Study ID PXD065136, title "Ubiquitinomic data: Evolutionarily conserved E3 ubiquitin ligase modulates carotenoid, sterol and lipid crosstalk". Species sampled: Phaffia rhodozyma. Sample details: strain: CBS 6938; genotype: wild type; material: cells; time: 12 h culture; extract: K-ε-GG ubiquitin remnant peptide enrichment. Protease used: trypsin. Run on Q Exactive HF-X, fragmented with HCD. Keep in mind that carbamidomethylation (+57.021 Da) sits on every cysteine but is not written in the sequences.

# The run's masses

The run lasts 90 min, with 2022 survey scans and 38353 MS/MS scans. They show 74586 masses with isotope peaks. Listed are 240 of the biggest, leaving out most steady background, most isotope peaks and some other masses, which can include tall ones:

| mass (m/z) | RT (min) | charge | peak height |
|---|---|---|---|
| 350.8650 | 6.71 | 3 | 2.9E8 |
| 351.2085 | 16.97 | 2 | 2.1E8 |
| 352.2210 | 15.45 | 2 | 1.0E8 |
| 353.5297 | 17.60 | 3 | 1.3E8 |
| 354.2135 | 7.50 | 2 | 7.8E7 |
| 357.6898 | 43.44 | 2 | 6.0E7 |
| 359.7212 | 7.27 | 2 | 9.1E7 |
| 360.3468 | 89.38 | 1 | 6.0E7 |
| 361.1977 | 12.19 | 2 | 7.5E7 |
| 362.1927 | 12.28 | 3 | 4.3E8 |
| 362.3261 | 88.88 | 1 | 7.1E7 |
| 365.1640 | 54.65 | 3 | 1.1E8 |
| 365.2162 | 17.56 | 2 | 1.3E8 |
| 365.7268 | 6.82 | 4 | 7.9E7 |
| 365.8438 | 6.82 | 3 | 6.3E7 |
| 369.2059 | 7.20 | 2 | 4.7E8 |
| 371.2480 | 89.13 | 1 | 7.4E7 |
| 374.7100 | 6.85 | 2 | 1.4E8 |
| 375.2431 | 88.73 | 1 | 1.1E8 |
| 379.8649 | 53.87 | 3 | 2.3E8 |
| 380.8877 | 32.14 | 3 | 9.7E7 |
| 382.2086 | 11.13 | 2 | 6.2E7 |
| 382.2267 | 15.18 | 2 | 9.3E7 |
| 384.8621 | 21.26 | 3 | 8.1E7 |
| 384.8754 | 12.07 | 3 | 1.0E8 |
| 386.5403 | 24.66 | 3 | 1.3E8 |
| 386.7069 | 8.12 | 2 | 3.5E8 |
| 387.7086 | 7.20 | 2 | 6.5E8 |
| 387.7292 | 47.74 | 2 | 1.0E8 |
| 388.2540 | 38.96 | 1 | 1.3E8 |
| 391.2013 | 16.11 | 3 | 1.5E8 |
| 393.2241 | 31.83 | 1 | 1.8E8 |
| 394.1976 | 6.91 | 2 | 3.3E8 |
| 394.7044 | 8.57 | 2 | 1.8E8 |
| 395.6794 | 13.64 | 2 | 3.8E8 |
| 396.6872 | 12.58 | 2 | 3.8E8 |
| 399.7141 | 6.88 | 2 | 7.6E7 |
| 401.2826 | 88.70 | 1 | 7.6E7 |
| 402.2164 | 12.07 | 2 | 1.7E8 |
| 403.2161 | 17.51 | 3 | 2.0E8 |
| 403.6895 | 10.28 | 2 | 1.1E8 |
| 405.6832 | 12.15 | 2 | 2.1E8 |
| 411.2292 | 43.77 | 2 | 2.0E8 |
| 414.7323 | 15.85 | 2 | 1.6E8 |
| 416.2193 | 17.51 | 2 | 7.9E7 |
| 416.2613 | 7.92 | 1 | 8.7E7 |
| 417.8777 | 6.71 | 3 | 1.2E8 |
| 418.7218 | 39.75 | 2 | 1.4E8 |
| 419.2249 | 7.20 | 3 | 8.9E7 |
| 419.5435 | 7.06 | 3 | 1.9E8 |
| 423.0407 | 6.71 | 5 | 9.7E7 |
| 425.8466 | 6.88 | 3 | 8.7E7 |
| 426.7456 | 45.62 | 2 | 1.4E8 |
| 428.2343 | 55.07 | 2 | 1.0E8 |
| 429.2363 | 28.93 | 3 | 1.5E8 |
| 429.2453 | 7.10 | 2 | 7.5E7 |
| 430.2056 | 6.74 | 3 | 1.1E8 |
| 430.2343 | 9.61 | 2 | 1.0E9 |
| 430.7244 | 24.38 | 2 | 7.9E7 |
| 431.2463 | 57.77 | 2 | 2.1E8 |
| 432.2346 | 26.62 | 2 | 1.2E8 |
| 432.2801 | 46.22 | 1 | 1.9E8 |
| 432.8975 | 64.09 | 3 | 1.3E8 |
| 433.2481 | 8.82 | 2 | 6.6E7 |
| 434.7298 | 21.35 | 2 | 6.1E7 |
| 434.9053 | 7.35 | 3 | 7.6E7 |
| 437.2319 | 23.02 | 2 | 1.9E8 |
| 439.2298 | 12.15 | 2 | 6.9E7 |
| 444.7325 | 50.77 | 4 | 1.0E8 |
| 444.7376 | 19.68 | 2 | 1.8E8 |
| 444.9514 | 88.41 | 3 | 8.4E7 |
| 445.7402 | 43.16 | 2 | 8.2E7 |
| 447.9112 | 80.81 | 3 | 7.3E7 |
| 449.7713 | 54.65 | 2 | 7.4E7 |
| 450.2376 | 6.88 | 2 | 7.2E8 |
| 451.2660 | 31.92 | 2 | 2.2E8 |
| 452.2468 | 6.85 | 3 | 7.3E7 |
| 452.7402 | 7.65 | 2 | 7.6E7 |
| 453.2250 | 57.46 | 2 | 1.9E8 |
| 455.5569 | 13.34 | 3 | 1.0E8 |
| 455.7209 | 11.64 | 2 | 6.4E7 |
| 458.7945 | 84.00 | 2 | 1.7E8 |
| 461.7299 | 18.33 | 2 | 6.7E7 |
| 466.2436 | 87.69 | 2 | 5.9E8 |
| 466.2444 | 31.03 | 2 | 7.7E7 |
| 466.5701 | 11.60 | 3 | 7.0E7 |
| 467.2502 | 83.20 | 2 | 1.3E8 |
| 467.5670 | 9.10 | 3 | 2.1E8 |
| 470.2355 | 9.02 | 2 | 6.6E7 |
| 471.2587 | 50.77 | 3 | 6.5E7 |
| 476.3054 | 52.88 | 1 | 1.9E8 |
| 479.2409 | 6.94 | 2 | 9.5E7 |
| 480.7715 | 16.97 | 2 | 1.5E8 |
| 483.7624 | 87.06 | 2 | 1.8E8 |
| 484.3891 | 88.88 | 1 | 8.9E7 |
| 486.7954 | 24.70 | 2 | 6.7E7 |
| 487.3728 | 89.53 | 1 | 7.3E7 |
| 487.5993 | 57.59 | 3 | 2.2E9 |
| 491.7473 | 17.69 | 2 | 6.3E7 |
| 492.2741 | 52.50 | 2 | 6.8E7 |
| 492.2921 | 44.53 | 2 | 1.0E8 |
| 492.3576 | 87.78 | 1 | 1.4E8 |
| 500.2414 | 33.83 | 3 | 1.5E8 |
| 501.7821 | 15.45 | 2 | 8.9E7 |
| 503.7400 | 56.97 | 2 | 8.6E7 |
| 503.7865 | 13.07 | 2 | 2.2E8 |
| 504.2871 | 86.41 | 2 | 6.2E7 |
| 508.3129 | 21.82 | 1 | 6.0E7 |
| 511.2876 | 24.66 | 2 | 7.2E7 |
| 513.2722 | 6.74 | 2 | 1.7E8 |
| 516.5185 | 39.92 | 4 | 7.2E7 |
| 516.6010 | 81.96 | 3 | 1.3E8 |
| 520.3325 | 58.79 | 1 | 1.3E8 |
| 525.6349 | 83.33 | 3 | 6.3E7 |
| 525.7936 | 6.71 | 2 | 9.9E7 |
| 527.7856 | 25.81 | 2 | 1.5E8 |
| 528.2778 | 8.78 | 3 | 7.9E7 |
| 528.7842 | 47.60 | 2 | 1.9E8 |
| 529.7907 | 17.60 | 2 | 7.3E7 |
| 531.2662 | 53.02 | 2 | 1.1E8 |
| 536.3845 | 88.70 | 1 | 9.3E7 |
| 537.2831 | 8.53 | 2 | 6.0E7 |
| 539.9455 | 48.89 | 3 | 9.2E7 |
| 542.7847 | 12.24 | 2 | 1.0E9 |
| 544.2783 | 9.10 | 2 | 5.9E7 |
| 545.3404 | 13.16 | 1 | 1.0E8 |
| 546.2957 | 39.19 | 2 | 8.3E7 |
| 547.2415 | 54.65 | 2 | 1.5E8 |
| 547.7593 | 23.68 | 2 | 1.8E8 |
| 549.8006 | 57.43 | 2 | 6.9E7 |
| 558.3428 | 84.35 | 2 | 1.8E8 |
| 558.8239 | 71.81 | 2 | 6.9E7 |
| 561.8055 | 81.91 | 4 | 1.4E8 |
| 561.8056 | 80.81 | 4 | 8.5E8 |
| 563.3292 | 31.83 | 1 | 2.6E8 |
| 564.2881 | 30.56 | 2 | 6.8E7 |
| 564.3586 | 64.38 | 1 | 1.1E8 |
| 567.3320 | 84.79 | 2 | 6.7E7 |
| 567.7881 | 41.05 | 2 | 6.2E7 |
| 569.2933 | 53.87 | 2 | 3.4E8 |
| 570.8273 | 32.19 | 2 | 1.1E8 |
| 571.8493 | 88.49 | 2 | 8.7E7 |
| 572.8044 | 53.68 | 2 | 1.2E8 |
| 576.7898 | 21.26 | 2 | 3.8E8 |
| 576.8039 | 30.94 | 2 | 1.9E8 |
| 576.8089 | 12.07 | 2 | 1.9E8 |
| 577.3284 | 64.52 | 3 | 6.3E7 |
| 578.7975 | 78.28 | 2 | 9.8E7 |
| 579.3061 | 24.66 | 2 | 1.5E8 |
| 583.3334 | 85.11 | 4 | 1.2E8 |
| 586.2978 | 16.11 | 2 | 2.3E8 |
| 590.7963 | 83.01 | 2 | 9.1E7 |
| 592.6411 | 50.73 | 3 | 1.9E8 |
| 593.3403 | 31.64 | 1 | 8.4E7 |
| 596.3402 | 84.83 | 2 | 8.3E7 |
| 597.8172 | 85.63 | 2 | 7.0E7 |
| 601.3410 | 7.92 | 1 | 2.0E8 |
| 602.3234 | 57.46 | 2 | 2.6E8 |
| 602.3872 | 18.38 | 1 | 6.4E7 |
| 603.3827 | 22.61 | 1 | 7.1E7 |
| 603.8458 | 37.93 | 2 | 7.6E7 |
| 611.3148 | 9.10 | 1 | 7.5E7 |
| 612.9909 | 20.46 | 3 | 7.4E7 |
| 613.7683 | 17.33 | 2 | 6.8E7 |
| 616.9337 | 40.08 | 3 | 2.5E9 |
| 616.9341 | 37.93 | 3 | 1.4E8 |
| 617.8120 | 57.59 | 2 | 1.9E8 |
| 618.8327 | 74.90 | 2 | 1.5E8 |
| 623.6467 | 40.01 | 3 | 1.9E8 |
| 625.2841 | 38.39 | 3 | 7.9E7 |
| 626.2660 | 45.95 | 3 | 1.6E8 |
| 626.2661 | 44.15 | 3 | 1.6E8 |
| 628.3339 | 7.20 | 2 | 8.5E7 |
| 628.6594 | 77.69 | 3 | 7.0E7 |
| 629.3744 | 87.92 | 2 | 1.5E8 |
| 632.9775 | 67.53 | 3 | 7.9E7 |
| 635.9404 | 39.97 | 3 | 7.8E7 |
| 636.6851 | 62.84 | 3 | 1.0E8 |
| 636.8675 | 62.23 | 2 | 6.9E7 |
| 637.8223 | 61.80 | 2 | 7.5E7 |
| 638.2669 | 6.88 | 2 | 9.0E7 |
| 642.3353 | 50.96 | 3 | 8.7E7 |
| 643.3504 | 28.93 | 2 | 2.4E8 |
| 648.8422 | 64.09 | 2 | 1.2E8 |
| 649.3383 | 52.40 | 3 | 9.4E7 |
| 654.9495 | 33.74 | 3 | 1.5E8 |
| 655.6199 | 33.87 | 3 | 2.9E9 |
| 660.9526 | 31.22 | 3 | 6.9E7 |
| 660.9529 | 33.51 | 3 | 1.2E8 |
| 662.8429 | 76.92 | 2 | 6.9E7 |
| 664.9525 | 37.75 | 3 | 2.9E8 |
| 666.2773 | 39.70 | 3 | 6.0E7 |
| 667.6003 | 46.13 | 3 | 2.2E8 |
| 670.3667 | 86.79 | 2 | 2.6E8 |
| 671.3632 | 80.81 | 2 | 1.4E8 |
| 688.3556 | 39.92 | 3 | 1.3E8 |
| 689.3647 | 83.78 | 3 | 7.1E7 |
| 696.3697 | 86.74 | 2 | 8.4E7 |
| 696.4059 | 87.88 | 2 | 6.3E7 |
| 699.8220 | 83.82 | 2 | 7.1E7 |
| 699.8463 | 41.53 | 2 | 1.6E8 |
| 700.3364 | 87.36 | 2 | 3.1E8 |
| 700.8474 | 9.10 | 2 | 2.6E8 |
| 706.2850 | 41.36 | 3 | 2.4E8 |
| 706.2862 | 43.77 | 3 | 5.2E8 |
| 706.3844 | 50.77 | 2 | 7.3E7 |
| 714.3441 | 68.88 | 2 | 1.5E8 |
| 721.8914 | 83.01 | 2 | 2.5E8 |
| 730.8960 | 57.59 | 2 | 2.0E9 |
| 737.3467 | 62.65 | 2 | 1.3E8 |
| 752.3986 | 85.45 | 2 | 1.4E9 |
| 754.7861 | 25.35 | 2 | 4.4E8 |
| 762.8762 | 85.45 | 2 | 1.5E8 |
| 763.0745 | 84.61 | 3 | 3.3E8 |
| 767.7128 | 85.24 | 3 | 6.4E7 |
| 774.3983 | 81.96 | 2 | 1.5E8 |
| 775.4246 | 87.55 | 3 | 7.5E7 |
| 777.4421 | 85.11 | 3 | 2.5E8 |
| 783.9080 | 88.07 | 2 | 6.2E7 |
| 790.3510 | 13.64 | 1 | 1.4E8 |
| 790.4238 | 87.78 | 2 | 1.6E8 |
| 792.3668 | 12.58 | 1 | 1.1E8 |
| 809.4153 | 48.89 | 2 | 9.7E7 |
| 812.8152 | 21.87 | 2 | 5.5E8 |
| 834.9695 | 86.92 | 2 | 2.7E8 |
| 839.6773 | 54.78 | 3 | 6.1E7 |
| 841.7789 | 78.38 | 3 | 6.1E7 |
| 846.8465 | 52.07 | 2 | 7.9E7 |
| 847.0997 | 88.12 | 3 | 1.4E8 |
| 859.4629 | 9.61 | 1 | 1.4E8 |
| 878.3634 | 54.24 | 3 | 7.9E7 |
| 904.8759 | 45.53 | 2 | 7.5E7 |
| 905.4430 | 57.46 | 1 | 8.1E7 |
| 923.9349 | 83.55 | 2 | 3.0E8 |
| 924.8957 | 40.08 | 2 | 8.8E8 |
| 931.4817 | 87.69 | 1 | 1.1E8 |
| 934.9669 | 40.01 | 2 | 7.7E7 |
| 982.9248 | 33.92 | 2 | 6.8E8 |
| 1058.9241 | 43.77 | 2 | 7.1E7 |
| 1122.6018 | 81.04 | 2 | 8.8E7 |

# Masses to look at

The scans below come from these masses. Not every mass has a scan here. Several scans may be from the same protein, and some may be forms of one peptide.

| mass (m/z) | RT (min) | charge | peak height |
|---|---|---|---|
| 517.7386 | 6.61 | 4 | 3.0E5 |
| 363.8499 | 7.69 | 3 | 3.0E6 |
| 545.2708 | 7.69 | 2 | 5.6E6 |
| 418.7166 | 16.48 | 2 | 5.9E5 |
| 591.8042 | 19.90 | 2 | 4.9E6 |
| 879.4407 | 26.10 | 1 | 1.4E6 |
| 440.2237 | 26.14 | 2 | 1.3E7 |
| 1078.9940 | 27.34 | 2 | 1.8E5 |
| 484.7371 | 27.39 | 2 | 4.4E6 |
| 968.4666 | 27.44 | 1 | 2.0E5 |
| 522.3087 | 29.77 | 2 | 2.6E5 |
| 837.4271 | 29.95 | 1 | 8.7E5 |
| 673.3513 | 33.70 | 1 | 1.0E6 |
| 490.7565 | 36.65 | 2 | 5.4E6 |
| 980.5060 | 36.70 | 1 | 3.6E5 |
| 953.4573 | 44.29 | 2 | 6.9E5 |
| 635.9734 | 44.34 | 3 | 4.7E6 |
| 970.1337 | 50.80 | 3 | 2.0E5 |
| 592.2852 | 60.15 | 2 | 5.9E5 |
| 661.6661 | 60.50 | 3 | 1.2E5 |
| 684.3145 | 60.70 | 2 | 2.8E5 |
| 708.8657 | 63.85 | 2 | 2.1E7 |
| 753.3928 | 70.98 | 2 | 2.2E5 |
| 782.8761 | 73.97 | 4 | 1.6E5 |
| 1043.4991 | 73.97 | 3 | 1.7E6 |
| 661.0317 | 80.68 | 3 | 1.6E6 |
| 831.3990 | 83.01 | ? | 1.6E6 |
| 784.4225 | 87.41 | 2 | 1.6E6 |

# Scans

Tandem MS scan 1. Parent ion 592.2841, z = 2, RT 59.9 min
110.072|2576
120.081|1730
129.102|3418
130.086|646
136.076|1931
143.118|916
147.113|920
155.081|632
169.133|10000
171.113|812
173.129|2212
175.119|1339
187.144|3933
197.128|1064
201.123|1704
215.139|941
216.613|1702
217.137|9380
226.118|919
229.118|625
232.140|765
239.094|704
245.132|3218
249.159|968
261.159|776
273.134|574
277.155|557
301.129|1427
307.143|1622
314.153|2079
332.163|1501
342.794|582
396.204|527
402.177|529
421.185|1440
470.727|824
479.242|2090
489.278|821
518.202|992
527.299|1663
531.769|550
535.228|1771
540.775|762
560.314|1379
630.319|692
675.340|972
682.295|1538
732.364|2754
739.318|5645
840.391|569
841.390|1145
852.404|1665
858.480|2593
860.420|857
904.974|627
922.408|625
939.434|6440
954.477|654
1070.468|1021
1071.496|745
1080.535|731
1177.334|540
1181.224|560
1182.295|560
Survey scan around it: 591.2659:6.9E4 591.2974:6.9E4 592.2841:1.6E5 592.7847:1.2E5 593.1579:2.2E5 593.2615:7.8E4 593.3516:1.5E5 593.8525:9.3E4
ID: IMSIGFNNCK 0.99
Protein: Ran protein binding protein (A0A0F7SEL9, Phaffia rhodozyma)
Assigned peaks: 147.113 y1, 307.143 y2, 421.185 y3, 535.228 y4, 682.295 y5, 739.318 y6, 852.404 y7, 939.434 y8, 1070.468 y9, 245.132 b2, 332.163 b3, 129.102 y1-H2O, 130.086 y1-NH3, 518.202 y4-NH3, 922.408 y8-NH3, 314.153 b3-H2O, 217.137 a2, 120.081 immonium F

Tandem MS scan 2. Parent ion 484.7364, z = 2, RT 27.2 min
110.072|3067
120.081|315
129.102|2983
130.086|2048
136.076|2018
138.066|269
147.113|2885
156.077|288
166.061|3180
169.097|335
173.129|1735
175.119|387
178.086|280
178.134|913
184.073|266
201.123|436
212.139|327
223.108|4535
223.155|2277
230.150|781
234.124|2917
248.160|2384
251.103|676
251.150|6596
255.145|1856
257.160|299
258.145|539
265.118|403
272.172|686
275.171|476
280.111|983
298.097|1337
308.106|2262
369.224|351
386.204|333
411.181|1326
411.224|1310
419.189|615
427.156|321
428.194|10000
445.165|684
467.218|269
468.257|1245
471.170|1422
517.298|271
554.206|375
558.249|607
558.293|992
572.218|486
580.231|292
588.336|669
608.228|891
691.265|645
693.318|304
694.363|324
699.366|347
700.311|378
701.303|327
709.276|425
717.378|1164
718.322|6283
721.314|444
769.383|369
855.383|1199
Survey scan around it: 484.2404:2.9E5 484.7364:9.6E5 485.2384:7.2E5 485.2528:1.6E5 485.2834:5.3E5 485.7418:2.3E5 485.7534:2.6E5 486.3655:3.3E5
ID: LHCFYTK 0.99
Protein: Ran protein binding protein (A0A0F7SEL9, Phaffia rhodozyma)
Assigned peaks: 147.113 y1, 248.160 y2, 411.224 y3, 558.293 y4, 718.322 y5, 855.383 y6, 428.194 y6++, 251.150 b2, 411.181 b3, 558.249 b4, 721.314 b5, 129.102 y1-H2O, 130.086 y1-NH3, 230.150 y2-H2O, 700.311 y5-H2O, 701.303 y5-NH3, 419.189 y6-H2O++, 223.155 a2, 693.318 a5, 265.118 int YT, 280.111 int CF-CO, 298.097 int HC, 308.106 int CF, 445.165 int HCF, 471.170 int CFY, 572.218 int CFYT, 608.228 int HCFY, 110.072 immonium H, 120.081 immonium F, 136.076 immonium Y

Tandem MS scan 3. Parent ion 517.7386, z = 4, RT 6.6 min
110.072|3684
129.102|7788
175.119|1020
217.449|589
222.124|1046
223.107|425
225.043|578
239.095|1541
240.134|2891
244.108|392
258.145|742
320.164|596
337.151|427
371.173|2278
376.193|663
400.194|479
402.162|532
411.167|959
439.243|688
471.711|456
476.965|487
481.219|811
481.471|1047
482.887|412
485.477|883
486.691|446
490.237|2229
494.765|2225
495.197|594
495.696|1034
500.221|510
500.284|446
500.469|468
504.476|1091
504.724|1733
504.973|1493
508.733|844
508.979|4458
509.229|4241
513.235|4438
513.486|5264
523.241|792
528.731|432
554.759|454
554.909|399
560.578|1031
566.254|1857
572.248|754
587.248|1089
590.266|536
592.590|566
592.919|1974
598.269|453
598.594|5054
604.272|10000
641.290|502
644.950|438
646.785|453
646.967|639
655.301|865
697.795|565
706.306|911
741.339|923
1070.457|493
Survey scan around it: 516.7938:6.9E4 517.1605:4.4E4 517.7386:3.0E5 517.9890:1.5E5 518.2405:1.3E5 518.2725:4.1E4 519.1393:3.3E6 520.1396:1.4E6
ID: EKNERPGNSNSNHNNNSR 0.99
Protein: Ran protein binding protein (A0A0F7SEL9, Phaffia rhodozyma)
Assigned peaks: 175.119 y1, 376.193 y3, 490.237 y4, 741.339 y6, 371.173 y6++, 471.711 y8++, 528.731 y9++, 572.248 y10++, 706.306 y13++, 523.241 y14+++, 566.254 y15+++, 646.967 y17+++, 485.477 y17++++, 258.145 b2, 587.248 y5-NH3, 697.795 y13-NH3++, 240.134 b2-H2O, 320.164 b5-H2O++, 554.759 b10-H2O++, 655.301 b12-H2O++, 513.235 precursor-H2O++++, 513.486 precursor-NH3++++, 400.194 int NER, 110.072 immonium H

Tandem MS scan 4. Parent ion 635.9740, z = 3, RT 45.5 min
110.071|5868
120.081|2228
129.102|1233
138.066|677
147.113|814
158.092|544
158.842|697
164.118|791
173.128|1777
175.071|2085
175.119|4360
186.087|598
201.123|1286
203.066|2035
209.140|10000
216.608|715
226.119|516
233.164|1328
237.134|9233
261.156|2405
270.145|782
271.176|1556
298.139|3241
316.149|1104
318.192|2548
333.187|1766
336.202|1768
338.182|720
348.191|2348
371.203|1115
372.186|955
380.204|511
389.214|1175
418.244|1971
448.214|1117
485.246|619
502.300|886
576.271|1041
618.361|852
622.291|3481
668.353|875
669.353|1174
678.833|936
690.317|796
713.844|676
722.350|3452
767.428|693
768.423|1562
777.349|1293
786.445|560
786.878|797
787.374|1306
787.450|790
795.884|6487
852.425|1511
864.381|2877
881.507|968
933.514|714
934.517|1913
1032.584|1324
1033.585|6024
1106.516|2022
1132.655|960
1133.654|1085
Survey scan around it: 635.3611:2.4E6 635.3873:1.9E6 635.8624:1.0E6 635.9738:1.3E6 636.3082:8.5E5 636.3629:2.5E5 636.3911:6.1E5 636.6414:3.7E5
ID: DSLFSLHK(gg)SSNQDSAR 0.99
Protein: Uncharacterized protein (A0A0F7ST87, Phaffia rhodozyma)
Assigned peaks: 175.119 y1, 333.187 y3, 448.214 y4, 576.271 y5, 690.317 y6, 777.349 y7, 864.381 y8, 1106.516 y9, 622.291 y10++, 678.833 y11++, 722.350 y12++, 795.884 y13++, 852.425 y14++, 203.066 b2, 316.149 b3, 158.092 y1-NH3, 786.878 y13-H2O++, 298.139 b3-H2O, 175.071 a2, 173.128 int SL-CO, 201.123 int SL, 338.182 int SLH, 348.191 int SLF, 380.204 int HK(gg), 485.246 int FSLH, 110.071 immonium H, 120.081 immonium F, 787.374 y13-H2O++ isotope
Likely interfering peptide: HVVFGQVIQNK (2+, m/z 634.86): 147.113 y1, 237.134 b2, 261.156 y2, 336.202 b3, 389.214 y3, 502.300 y4, 668.353 b6, 786.445 y7, 933.514 y8, 1032.584 y9

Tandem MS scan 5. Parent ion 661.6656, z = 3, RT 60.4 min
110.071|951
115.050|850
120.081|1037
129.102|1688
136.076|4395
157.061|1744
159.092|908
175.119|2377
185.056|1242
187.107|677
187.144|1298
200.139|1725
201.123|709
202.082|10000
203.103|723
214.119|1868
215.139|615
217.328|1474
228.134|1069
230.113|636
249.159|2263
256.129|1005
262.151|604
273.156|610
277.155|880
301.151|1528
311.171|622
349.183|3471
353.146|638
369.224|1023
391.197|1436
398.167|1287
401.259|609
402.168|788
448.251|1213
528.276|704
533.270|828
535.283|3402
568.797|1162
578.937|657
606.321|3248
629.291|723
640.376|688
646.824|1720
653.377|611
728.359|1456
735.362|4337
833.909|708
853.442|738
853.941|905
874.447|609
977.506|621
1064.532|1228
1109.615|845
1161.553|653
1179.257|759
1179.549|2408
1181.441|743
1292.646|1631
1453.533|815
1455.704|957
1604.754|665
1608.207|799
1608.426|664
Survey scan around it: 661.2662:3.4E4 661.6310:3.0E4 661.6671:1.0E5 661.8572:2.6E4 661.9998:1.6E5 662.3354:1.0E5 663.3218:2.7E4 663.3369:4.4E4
ID: SNVNLYLDSK(gg)EASVSSR 0.99
Protein: Autophagy-related protein 13 (A0A0F7SJW6, Phaffia rhodozyma)
Assigned peaks: 175.119 y1, 262.151 y2, 349.183 y3, 448.251 y4, 535.283 y5, 606.321 y6, 735.362 y7, 977.506 y8, 1064.532 y9, 1179.549 y10, 1292.646 y11, 646.824 y11++, 1455.704 y12, 728.359 y12++, 202.082 b2, 301.151 b3, 528.276 b5, 1161.553 y10-H2O, 185.056 b2-NH3, 398.167 b4-NH3, 273.156 a3, 187.107 int SV, 200.139 int NL-CO, 214.119 int NV, 228.134 int NL, 249.159 int LY-CO, 277.155 int LY, 391.197 int NLY, 136.076 immonium Y

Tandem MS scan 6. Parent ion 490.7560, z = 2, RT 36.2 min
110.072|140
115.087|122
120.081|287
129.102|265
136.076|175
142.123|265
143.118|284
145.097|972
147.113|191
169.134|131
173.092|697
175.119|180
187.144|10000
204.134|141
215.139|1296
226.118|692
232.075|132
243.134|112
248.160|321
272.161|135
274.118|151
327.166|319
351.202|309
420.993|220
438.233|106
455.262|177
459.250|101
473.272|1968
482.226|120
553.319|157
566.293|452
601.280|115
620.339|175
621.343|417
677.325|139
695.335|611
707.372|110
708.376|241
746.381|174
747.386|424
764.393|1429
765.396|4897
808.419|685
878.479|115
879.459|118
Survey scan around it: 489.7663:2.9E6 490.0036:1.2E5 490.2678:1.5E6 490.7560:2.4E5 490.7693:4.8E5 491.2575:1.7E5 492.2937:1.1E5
ID: TALESQFGK 0.99
Protein: Ran protein binding protein (A0A0F7SEL9, Phaffia rhodozyma)
Assigned peaks: 147.113 y1, 204.134 y2, 351.202 y3, 566.293 y5, 695.335 y6, 808.419 y7, 879.459 y8, 173.092 b2, 129.102 y1-H2O, 677.325 y6-H2O, 145.097 a2, 120.081 immonium F

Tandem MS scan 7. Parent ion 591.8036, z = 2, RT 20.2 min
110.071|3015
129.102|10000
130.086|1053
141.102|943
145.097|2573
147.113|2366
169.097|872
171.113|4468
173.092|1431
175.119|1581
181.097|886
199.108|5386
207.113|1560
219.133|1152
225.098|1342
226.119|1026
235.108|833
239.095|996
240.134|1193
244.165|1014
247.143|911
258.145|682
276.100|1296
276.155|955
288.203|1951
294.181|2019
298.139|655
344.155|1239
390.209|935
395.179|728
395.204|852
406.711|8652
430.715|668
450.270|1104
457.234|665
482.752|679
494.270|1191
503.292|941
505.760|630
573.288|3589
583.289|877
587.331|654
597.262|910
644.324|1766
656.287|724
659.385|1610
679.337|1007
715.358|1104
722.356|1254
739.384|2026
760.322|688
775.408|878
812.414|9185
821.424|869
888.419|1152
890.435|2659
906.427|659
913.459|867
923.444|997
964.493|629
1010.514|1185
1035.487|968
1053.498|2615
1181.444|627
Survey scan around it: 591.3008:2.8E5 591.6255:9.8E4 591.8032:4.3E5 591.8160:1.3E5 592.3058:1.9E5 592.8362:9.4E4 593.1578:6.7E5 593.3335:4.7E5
ID: TAPTPAAPAEEK 0.99
Protein: Ran protein binding protein (A0A0F7SEL9, Phaffia rhodozyma)
Assigned peaks: 147.113 y1, 276.155 y2, 573.288 y5, 644.324 y6, 715.358 y7, 812.414 y8, 406.711 y8++, 913.459 y9, 457.234 y9++, 1010.514 y10, 505.760 y10++, 173.092 b2, 129.102 y1-H2O, 130.086 y1-NH3, 258.145 y2-H2O, 145.097 a2, 583.289 precursor-NH3++, 240.134 int PAA, 298.139 int PAE

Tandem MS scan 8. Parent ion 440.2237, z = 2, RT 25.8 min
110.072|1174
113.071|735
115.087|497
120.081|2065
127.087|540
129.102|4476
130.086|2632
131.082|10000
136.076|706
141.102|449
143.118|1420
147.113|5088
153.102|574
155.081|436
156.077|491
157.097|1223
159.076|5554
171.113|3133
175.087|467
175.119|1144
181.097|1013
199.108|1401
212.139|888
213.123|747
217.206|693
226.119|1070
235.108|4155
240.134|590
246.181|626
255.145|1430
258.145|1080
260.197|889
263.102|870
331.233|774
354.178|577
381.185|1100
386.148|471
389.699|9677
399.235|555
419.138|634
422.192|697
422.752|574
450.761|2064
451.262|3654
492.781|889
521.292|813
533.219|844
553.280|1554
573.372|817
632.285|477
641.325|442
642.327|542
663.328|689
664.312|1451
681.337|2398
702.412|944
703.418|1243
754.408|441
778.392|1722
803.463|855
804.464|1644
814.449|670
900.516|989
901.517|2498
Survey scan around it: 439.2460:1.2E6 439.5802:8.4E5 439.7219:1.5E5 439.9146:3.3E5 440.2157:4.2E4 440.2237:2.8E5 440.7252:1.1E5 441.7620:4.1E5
ID: TPQCFVK 0.99
Protein: Ran protein binding protein (A0A0F7SEL9, Phaffia rhodozyma)
Assigned peaks: 147.113 y1, 246.181 y2, 553.280 y4, 681.337 y5, 778.392 y6, 389.699 y6++, 199.108 b2, 129.102 y1-H2O, 130.086 y1-NH3, 664.312 y5-NH3, 381.185 y6-NH3++, 181.097 b2-H2O, 171.113 a2, 386.148 int PQC, 533.219 int PQCF, 632.285 int PQCFV, 120.081 immonium F

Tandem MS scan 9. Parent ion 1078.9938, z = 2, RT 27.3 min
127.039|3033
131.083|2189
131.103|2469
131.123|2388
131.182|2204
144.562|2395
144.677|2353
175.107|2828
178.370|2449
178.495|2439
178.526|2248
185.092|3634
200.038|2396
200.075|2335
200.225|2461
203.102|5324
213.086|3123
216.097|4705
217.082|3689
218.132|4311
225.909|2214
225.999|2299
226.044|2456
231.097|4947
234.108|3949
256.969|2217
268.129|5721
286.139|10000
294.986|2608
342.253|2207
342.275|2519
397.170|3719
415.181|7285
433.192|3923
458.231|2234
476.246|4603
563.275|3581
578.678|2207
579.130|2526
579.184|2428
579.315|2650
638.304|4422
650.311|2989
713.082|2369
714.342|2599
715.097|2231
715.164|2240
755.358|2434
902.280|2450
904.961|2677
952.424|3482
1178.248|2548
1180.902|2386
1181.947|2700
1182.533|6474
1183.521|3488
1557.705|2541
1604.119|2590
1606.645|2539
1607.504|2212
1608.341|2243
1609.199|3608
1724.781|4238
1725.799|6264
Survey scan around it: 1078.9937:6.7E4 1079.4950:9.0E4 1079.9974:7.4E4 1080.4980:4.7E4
ID: TTTEPASSSITENSTSSK(gg)QS 0.90
Protein: Uncharacterized protein (A0A0F7SH30, Phaffia rhodozyma)
Assigned peaks: 234.108 y2, 476.246 y3, 563.275 y4, 650.311 y5, 952.424 y8, 1182.533 y10, 1724.781 y16, 203.102 b2, 433.192 b4, 216.097 y2-H2O, 217.082 y2-NH3, 458.231 y3-H2O, 185.092 b2-H2O, 286.139 b3-H2O, 415.181 b4-H2O, 175.107 a2

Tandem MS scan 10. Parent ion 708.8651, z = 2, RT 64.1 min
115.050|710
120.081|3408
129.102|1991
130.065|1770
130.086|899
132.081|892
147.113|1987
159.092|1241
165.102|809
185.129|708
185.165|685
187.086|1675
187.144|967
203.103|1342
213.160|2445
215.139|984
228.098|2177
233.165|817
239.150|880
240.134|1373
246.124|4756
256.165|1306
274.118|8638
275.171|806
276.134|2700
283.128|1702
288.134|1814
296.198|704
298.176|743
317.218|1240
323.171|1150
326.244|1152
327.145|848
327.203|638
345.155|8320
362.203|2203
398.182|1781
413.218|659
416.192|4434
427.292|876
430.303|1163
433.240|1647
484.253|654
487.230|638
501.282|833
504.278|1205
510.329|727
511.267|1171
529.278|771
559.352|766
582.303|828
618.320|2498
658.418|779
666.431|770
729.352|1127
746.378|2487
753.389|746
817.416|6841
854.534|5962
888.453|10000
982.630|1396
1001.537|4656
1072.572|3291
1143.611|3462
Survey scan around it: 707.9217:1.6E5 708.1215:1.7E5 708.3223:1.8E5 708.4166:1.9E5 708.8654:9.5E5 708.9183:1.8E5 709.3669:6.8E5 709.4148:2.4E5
ID: SWAALAAQNAASGAK 0.99
Protein: Ran protein binding protein (A0A0F7SEL9, Phaffia rhodozyma)
Assigned peaks: 147.113 y1, 275.171 y3, 362.203 y4, 433.240 y5, 504.278 y6, 618.320 y7, 746.378 y8, 817.416 y9, 888.453 y10, 1001.537 y11, 1072.572 y12, 1143.611 y13, 274.118 b2, 345.155 b3, 416.192 b4, 529.278 b5, 129.102 y1-H2O, 130.086 y1-NH3, 729.352 y8-NH3, 327.145 b3-H2O, 398.182 b4-H2O, 511.267 b5-H2O, 582.303 b6-H2O, 246.124 a2, 501.282 a5, 185.129 int AL, 256.165 int AAL, 327.203 int AALA, 159.092 immonium W

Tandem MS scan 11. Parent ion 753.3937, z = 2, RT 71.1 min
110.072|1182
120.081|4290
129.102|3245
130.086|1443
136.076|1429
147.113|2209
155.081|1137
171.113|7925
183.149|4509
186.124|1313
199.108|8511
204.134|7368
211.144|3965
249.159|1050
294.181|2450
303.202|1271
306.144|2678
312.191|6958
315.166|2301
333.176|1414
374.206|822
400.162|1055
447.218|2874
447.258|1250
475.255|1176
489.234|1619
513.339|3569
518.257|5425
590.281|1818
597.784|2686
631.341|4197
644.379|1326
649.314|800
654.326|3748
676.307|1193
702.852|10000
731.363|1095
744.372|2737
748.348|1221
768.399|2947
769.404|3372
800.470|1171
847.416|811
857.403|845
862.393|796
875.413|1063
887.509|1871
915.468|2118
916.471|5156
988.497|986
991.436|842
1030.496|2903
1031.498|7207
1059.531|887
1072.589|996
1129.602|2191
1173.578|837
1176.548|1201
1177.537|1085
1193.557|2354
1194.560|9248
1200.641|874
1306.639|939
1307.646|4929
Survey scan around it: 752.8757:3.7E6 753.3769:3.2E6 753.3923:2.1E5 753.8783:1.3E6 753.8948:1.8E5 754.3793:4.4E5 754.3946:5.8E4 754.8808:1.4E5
ID: TGFAGGQSGVMPIGVK 0.90
Protein: Autophagy-related protein 13 (A0A0F7SJW6, Phaffia rhodozyma)
Assigned peaks: 147.113 y1, 303.202 y3, 513.339 y5, 644.379 y6, 800.470 y8, 887.509 y9, 1072.589 y11, 1129.602 y12, 1200.641 y13, 306.144 b3, 129.102 y1-H2O, 130.086 y1-NH3, 120.081 immonium F

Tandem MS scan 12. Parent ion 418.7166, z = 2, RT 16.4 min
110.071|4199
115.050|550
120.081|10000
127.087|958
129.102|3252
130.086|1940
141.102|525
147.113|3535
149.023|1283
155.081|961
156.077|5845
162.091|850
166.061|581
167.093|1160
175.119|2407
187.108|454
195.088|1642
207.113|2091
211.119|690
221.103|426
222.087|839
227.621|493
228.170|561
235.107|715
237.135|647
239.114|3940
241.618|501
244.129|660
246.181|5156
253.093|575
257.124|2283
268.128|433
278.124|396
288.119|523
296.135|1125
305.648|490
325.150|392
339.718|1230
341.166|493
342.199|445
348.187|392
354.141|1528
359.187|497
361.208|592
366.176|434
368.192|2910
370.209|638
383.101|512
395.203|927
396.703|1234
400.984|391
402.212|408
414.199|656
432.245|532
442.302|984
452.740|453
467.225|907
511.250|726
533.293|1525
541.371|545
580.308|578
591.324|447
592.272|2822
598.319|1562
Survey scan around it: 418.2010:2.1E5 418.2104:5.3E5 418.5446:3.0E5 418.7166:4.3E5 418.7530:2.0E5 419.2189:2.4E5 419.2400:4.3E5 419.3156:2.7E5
ID: THDILTH 0.99
Protein: Mitochondrial ribosomal protein S10 (A0A0F7SWZ8, Phaffia rhodozyma)
Assigned peaks: 156.077 y1, 257.124 y2, 370.209 y3, 598.319 y5, 368.192 y6++, 239.114 b2, 354.141 b3, 467.225 b4, 580.308 b5, 359.187 y6-H2O++, 221.103 b2-H2O, 211.119 a2, 342.199 int DIL, 366.176 int HDI, 110.071 immonium H

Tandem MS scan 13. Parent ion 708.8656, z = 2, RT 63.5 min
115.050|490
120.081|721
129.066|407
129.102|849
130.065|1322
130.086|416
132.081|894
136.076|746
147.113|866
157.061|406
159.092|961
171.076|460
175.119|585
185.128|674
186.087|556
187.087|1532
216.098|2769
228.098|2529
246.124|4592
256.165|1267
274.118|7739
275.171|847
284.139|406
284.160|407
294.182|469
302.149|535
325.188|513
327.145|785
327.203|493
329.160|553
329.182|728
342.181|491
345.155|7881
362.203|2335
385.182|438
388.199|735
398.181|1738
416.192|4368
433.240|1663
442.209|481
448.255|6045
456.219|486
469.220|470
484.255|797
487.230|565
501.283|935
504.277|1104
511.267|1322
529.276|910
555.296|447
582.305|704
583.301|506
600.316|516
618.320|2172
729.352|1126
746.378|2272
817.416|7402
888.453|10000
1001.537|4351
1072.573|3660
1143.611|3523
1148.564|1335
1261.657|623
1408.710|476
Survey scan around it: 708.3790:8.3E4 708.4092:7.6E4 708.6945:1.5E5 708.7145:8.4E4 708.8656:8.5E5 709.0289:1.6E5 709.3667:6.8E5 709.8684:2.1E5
The same precursor as scan 10. Shared peaks include scan 10's y6, y7, y8, y9, y10, y11, y12 and y13.
ID: SWAALAAQNAASGAK 0.99
Protein: Ran protein binding protein (A0A0F7SEL9, Phaffia rhodozyma)
Assigned peaks: 147.113 y1, 275.171 y3, 362.203 y4, 433.240 y5, 504.277 y6, 618.320 y7, 746.378 y8, 817.416 y9, 888.453 y10, 1001.537 y11, 1072.573 y12, 1143.611 y13, 274.118 b2, 345.155 b3, 416.192 b4, 529.276 b5, 600.316 b6, 129.102 y1-H2O, 130.086 y1-NH3, 729.352 y8-NH3, 327.145 b3-H2O, 398.181 b4-H2O, 511.267 b5-H2O, 582.305 b6-H2O, 246.124 a2, 388.199 a4, 501.283 a5, 129.066 int GA, 185.128 int AL, 186.087 int NA, 216.098 int ASG, 256.165 int AAL, 327.203 int AALA, 329.160 int WAA, 385.182 int AAQN, 159.092 immonium W

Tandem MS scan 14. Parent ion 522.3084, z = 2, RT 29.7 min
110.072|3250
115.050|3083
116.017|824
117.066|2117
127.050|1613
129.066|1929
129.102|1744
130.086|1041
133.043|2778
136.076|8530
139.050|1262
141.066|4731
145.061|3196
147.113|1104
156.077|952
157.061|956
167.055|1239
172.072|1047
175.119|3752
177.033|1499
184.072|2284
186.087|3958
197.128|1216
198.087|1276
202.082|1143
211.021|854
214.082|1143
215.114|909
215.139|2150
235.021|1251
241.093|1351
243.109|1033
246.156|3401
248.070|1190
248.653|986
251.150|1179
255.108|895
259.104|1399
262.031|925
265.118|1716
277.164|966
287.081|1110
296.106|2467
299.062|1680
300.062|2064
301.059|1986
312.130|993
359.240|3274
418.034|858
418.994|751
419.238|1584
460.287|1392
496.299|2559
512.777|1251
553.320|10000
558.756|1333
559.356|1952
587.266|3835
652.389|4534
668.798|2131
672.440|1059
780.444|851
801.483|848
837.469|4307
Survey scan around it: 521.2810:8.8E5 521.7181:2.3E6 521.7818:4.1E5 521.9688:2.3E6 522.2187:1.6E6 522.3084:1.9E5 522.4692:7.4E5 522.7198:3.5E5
ID: ELEIVK(gg)AK 0.90
Protein: Ran protein binding protein (A0A0F7SEL9, Phaffia rhodozyma)
Assigned peaks: 147.113 y1, 460.287 y3, 559.356 y4, 672.440 y5, 801.483 y6, 129.102 y1-H2O, 130.086 y1-NH3, 215.139 a2

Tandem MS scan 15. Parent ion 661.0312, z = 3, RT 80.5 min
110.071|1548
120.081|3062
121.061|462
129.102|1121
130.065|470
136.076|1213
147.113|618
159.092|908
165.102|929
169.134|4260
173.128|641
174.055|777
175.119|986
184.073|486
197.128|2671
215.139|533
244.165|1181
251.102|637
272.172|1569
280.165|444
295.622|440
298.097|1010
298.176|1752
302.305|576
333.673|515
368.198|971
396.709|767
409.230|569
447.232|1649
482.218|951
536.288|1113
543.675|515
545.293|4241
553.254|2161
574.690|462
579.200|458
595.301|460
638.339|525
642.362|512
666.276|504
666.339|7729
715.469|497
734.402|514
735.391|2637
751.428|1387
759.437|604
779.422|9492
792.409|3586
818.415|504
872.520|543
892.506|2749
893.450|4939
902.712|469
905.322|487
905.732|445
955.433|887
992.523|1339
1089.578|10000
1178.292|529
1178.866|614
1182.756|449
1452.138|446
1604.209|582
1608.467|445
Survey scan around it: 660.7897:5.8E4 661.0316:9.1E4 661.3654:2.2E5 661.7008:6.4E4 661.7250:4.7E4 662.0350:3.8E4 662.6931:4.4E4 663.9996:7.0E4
ID: HCALALLIPVTGPTQHPR 0.99
Protein: Mitochondrial ribosomal protein S10 (A0A0F7SWZ8, Phaffia rhodozyma)
Assigned peaks: 175.119 y1, 272.172 y2, 409.230 y3, 638.339 y5, 735.391 y6, 368.198 y6++, 792.409 y7, 396.709 y7++, 893.450 y8, 447.232 y8++, 992.523 y9, 1089.578 y10, 545.293 y10++, 298.097 b2, 482.218 b4, 553.254 b5, 666.339 b6, 333.673 b6++, 779.422 b7, 892.506 b8, 536.288 y10-H2O++, 751.428 a7, 169.134 int PV-CO, 197.128 int PV, 280.165 int PVT-H2O, 298.176 int PVT, 110.071 immonium H

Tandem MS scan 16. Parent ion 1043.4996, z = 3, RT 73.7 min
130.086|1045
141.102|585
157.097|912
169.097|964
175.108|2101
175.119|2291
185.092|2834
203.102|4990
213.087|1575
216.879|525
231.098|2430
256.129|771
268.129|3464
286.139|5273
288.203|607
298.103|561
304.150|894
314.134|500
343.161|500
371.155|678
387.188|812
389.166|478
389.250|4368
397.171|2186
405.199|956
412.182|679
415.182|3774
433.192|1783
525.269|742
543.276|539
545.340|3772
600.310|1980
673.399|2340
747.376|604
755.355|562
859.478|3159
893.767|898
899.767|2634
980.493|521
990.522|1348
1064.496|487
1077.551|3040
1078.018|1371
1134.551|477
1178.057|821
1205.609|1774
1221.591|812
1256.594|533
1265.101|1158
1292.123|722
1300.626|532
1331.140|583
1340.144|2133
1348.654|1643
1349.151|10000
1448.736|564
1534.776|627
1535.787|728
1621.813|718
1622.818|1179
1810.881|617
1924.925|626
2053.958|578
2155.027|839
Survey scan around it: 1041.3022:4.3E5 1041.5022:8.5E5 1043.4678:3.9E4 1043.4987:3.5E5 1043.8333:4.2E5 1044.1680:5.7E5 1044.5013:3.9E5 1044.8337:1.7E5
Against scan 9, this peptide measures about 971.50 Da heavier. Recurring here: that scan's b2 and b4. Moved by the same mass: scan 9's y2 to 1205.609 (y10 here), y4 to 1534.776 (y12 here), y5 to 1621.813 (y13 here).
ID: TTTEPASSSITENSTSSK(gg)QSMWQGVTIR 0.99
Protein: Uncharacterized protein (A0A0F7SH30, Phaffia rhodozyma)
Assigned peaks: 175.119 y1, 288.203 y2, 389.250 y3, 545.340 y5, 673.399 y6, 859.478 y7, 990.522 y8, 1077.551 y9, 1205.609 y10, 1534.776 y12, 1621.813 y13, 1348.654 y24++, 203.102 b2, 304.150 b3, 433.192 b4, 1340.144 y24-NH3++, 185.092 b2-H2O, 286.139 b3-H2O, 415.182 b4-H2O, 175.108 a2, 405.199 a4, 141.102 int PA-CO, 157.097 int GV, 169.097 int PA, 213.087 int TE-H2O, 231.098 int TE, 256.129 int PAS, 343.161 int PASS, 543.276 int PASSSI, 1535.787 y12 isotope, 1622.818 y13 isotope

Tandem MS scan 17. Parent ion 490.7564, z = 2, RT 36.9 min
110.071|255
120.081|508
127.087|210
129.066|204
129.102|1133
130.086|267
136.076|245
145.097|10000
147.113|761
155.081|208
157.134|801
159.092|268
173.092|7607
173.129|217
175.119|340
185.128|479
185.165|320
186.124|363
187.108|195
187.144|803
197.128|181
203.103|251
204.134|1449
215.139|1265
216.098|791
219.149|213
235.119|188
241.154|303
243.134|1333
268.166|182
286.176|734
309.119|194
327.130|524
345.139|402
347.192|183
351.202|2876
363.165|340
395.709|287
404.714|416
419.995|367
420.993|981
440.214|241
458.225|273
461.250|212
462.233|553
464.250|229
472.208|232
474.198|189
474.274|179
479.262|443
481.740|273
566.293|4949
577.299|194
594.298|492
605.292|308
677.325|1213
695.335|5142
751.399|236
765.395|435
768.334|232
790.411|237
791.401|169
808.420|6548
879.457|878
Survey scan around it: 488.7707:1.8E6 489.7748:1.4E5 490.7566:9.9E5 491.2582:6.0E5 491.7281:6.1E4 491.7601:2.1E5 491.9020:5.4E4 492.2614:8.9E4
Same precursor as scan 6. The peaks in common include that scan's b2, y1, y2, y3, y5, y6, y7 and y8.
ID: TALESQFGK 0.99
Protein: Ran protein binding protein (A0A0F7SEL9, Phaffia rhodozyma)
Assigned peaks: 147.113 y1, 204.134 y2, 351.202 y3, 479.262 y4, 566.293 y5, 695.335 y6, 808.420 y7, 404.714 y7++, 879.457 y8, 173.092 b2, 286.176 b3, 129.102 y1-H2O, 130.086 y1-NH3, 186.124 y2-H2O, 187.108 y2-NH3, 461.250 y4-H2O, 462.233 y4-NH3, 677.325 y6-H2O, 790.411 y7-H2O, 395.709 y7-H2O++, 155.081 b2-H2O, 268.166 b3-H2O, 145.097 a2, 157.134 int AL-CO, 185.128 int AL, 215.139 int LE-CO, 216.098 int SQ, 243.134 int LE, 327.130 int ESQ-H2O, 345.139 int ESQ, 363.165 int SQF, 458.225 int LESQ, 120.081 immonium F

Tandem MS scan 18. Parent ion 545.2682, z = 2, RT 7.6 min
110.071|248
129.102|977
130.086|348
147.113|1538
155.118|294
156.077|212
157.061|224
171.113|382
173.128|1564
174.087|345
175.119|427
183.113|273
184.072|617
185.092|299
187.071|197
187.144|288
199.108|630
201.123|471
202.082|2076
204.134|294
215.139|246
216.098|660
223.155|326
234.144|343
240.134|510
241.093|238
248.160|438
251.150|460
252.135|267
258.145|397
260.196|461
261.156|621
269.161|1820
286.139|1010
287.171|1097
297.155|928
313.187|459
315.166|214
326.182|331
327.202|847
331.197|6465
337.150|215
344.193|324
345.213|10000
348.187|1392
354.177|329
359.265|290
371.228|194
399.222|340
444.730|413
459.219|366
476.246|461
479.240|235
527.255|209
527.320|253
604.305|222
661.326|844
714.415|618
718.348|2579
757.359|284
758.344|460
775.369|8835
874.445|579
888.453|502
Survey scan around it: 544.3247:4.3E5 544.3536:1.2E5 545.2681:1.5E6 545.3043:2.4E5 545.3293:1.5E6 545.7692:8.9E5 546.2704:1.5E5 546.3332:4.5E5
ID: GGSLGGGQQSGGK 0.99
Protein: Ran protein binding protein (A0A0F7SEL9, Phaffia rhodozyma)
Assigned peaks: 147.113 y1, 204.134 y2, 261.156 y3, 348.187 y4, 476.246 y5, 604.305 y6, 661.326 y7, 718.348 y8, 775.369 y9, 888.453 y10, 444.730 y10++, 202.082 b3, 315.166 b4, 129.102 y1-H2O, 130.086 y1-NH3, 459.219 y5-NH3, 757.359 y9-H2O, 758.344 y9-NH3, 479.240 y11-H2O++, 184.072 b3-H2O, 297.155 b4-H2O, 354.177 b5-H2O, 174.087 a3, 287.171 a4, 240.134 int GSL-H2O, 258.145 int GSL

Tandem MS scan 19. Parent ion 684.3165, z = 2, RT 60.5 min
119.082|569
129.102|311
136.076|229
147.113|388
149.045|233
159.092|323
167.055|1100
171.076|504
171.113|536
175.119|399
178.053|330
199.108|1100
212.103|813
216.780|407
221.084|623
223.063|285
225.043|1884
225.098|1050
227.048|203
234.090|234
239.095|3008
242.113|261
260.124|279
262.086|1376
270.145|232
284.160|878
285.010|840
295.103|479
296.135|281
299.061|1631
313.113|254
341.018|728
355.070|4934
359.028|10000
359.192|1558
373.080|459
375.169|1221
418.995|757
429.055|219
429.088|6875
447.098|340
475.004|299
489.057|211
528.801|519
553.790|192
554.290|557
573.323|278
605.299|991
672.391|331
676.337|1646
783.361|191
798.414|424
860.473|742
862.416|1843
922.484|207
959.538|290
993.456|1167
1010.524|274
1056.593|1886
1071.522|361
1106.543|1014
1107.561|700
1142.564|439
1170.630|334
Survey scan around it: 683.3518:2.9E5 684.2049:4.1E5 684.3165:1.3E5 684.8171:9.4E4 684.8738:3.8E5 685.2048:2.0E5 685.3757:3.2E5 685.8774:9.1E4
ID: TCLMWAGANSTR 0.99
Protein: Uncharacterized conserved protein, contains GRAM domain (A0A0F7SRT4, Phaffia rhodozyma)
Assigned peaks: 175.119 y1, 605.299 y6, 676.337 y7, 862.416 y8, 993.456 y9, 1106.543 y10, 262.086 b2, 375.169 b3, 234.090 a2, 159.092 immonium W
Likely interfering peptide: TPNPVSTVTLPDK (2+, m/z 684.87): 147.113 y1, 199.108 b2, 359.192 y3, 573.323 y5, 672.391 y6, 860.473 y8, 959.538 y9, 1056.593 y10, 1170.630 y11

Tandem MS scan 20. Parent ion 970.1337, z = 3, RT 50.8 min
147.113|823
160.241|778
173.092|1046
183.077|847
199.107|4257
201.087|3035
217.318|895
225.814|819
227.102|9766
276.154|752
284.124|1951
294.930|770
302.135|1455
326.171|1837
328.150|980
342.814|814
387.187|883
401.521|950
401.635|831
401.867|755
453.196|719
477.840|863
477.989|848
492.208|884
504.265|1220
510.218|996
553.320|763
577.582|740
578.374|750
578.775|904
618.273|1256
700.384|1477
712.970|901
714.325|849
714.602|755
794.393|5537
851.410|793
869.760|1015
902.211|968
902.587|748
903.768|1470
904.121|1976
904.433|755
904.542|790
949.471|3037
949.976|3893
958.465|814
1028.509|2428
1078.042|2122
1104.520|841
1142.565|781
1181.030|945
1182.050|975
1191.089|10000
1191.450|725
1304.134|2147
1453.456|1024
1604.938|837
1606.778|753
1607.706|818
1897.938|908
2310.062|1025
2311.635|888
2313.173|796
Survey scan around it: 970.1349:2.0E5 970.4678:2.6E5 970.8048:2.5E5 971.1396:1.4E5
ID: EATPEPEVSAPVEEDK(gg)KEEPVVEEK 0.70; EATPEPEVSAPVEEDKK(gg)EEPVVEEK 0.30
The peaks do not settle the modification site.
Protein: Ran protein binding protein (A0A0F7SEL9, Phaffia rhodozyma)
Assigned peaks for the leading candidate: 147.113 y1, 276.154 y2, 504.265 y4, 700.384 y6, 958.465 y8, 851.410 y13++, 1897.938 y15, 949.471 y15++, 1028.509 y17++, 1078.042 y18++, 1142.565 y19++, 1191.089 y20++, 1304.134 y22++, 869.760 y22+++, 201.087 b2, 302.135 b3, 387.187 y3-H2O, 183.077 b2-H2O, 284.124 b3-H2O, 510.218 b5-H2O, 173.092 a2, 326.171 int PEV, 328.150 int TPE, 453.196 int PEPE, 949.976 y15++ isotope

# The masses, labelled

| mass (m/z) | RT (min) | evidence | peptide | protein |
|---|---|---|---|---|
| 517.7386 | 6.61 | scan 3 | EKNERPGNSNSNHNNNSR | Ran protein binding protein (A0A0F7SEL9) |
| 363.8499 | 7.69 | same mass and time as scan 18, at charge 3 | GGSLGGGQQSGGK | Ran protein binding protein (A0A0F7SEL9) |
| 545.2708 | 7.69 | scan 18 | GGSLGGGQQSGGK | Ran protein binding protein (A0A0F7SEL9) |
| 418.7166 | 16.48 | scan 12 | THDILTH | Mitochondrial ribosomal protein S10 (A0A0F7SWZ8) |
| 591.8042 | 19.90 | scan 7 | TAPTPAAPAEEK | Ran protein binding protein (A0A0F7SEL9) |
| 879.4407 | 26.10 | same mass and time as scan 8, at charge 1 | TPQCFVK | Ran protein binding protein (A0A0F7SEL9) |
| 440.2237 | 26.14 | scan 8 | TPQCFVK | Ran protein binding protein (A0A0F7SEL9) |
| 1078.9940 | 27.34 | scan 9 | TTTEPASSSITENSTSSK(gg)QS | Uncharacterized protein (A0A0F7SH30) |
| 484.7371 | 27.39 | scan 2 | LHCFYTK | Ran protein binding protein (A0A0F7SEL9) |
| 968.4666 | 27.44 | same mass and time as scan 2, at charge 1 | LHCFYTK | Ran protein binding protein (A0A0F7SEL9) |
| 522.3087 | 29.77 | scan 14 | ELEIVK(gg)AK | Ran protein binding protein (A0A0F7SEL9) |
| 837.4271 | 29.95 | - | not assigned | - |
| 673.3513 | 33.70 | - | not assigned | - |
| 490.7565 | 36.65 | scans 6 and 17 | TALESQFGK | Ran protein binding protein (A0A0F7SEL9) |
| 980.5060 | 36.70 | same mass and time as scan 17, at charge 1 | TALESQFGK | Ran protein binding protein (A0A0F7SEL9) |
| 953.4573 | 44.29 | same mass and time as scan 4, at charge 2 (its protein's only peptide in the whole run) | DSLFSLHK(gg)SSNQDSAR | Uncharacterized protein (A0A0F7ST87) (rests on one peptide) |
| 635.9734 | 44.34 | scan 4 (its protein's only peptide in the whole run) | DSLFSLHK(gg)SSNQDSAR | Uncharacterized protein (A0A0F7ST87) (rests on one peptide) |
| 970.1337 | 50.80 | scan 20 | EATPEPEVSAPVEEDK(gg)KEEPVVEEK (site uncertain) | Ran protein binding protein (A0A0F7SEL9) |
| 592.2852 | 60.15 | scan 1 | IMSIGFNNCK | Ran protein binding protein (A0A0F7SEL9) |
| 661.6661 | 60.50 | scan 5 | SNVNLYLDSK(gg)EASVSSR | Autophagy-related protein 13 (A0A0F7SJW6) |
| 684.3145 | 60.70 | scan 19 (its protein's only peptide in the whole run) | TCLMWAGANSTR | Uncharacterized conserved protein, contains GRAM domain (A0A0F7SRT4) (rests on one peptide) |
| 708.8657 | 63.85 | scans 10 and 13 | SWAALAAQNAASGAK | Ran protein binding protein (A0A0F7SEL9) |
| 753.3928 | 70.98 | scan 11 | TGFAGGQSGVMPIGVK | Autophagy-related protein 13 (A0A0F7SJW6) |
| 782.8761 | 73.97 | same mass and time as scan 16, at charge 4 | TTTEPASSSITENSTSSK(gg)QSMWQGVTIR | Uncharacterized protein (A0A0F7SH30) |
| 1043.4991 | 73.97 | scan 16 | TTTEPASSSITENSTSSK(gg)QSMWQGVTIR | Uncharacterized protein (A0A0F7SH30) |
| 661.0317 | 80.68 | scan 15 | HCALALLIPVTGPTQHPR | Mitochondrial ribosomal protein S10 (A0A0F7SWZ8) |
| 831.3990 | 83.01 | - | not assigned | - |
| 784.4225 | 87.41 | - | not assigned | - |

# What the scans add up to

- Scans 1, 2, 3, 6, 7, 8, 10, 13, 14, 17, 18 and 20: 10 peptides of Ran protein binding protein (A0A0F7SEL9, Phaffia rhodozyma). These scans cover residues 56-62, 88-97, 199-223, 280-291, 325-339, 394-400, 419-427, 430-437 and 483-513 of its 556 residues.
- Scans 5 and 11: 2 peptides of Autophagy-related protein 13 (A0A0F7SJW6, Phaffia rhodozyma). These scans cover residues 310-326 and 429-444 of its 1077 residues.
- Scans 9 and 16: 2 peptides of Uncharacterized protein (A0A0F7SH30, Phaffia rhodozyma). These scans cover residues 413-440 of its 850 residues.
- Scans 12 and 15: 2 peptides of Mitochondrial ribosomal protein S10 (A0A0F7SWZ8, Phaffia rhodozyma). These scans cover residues 97-103 and 124-141 of its 329 residues.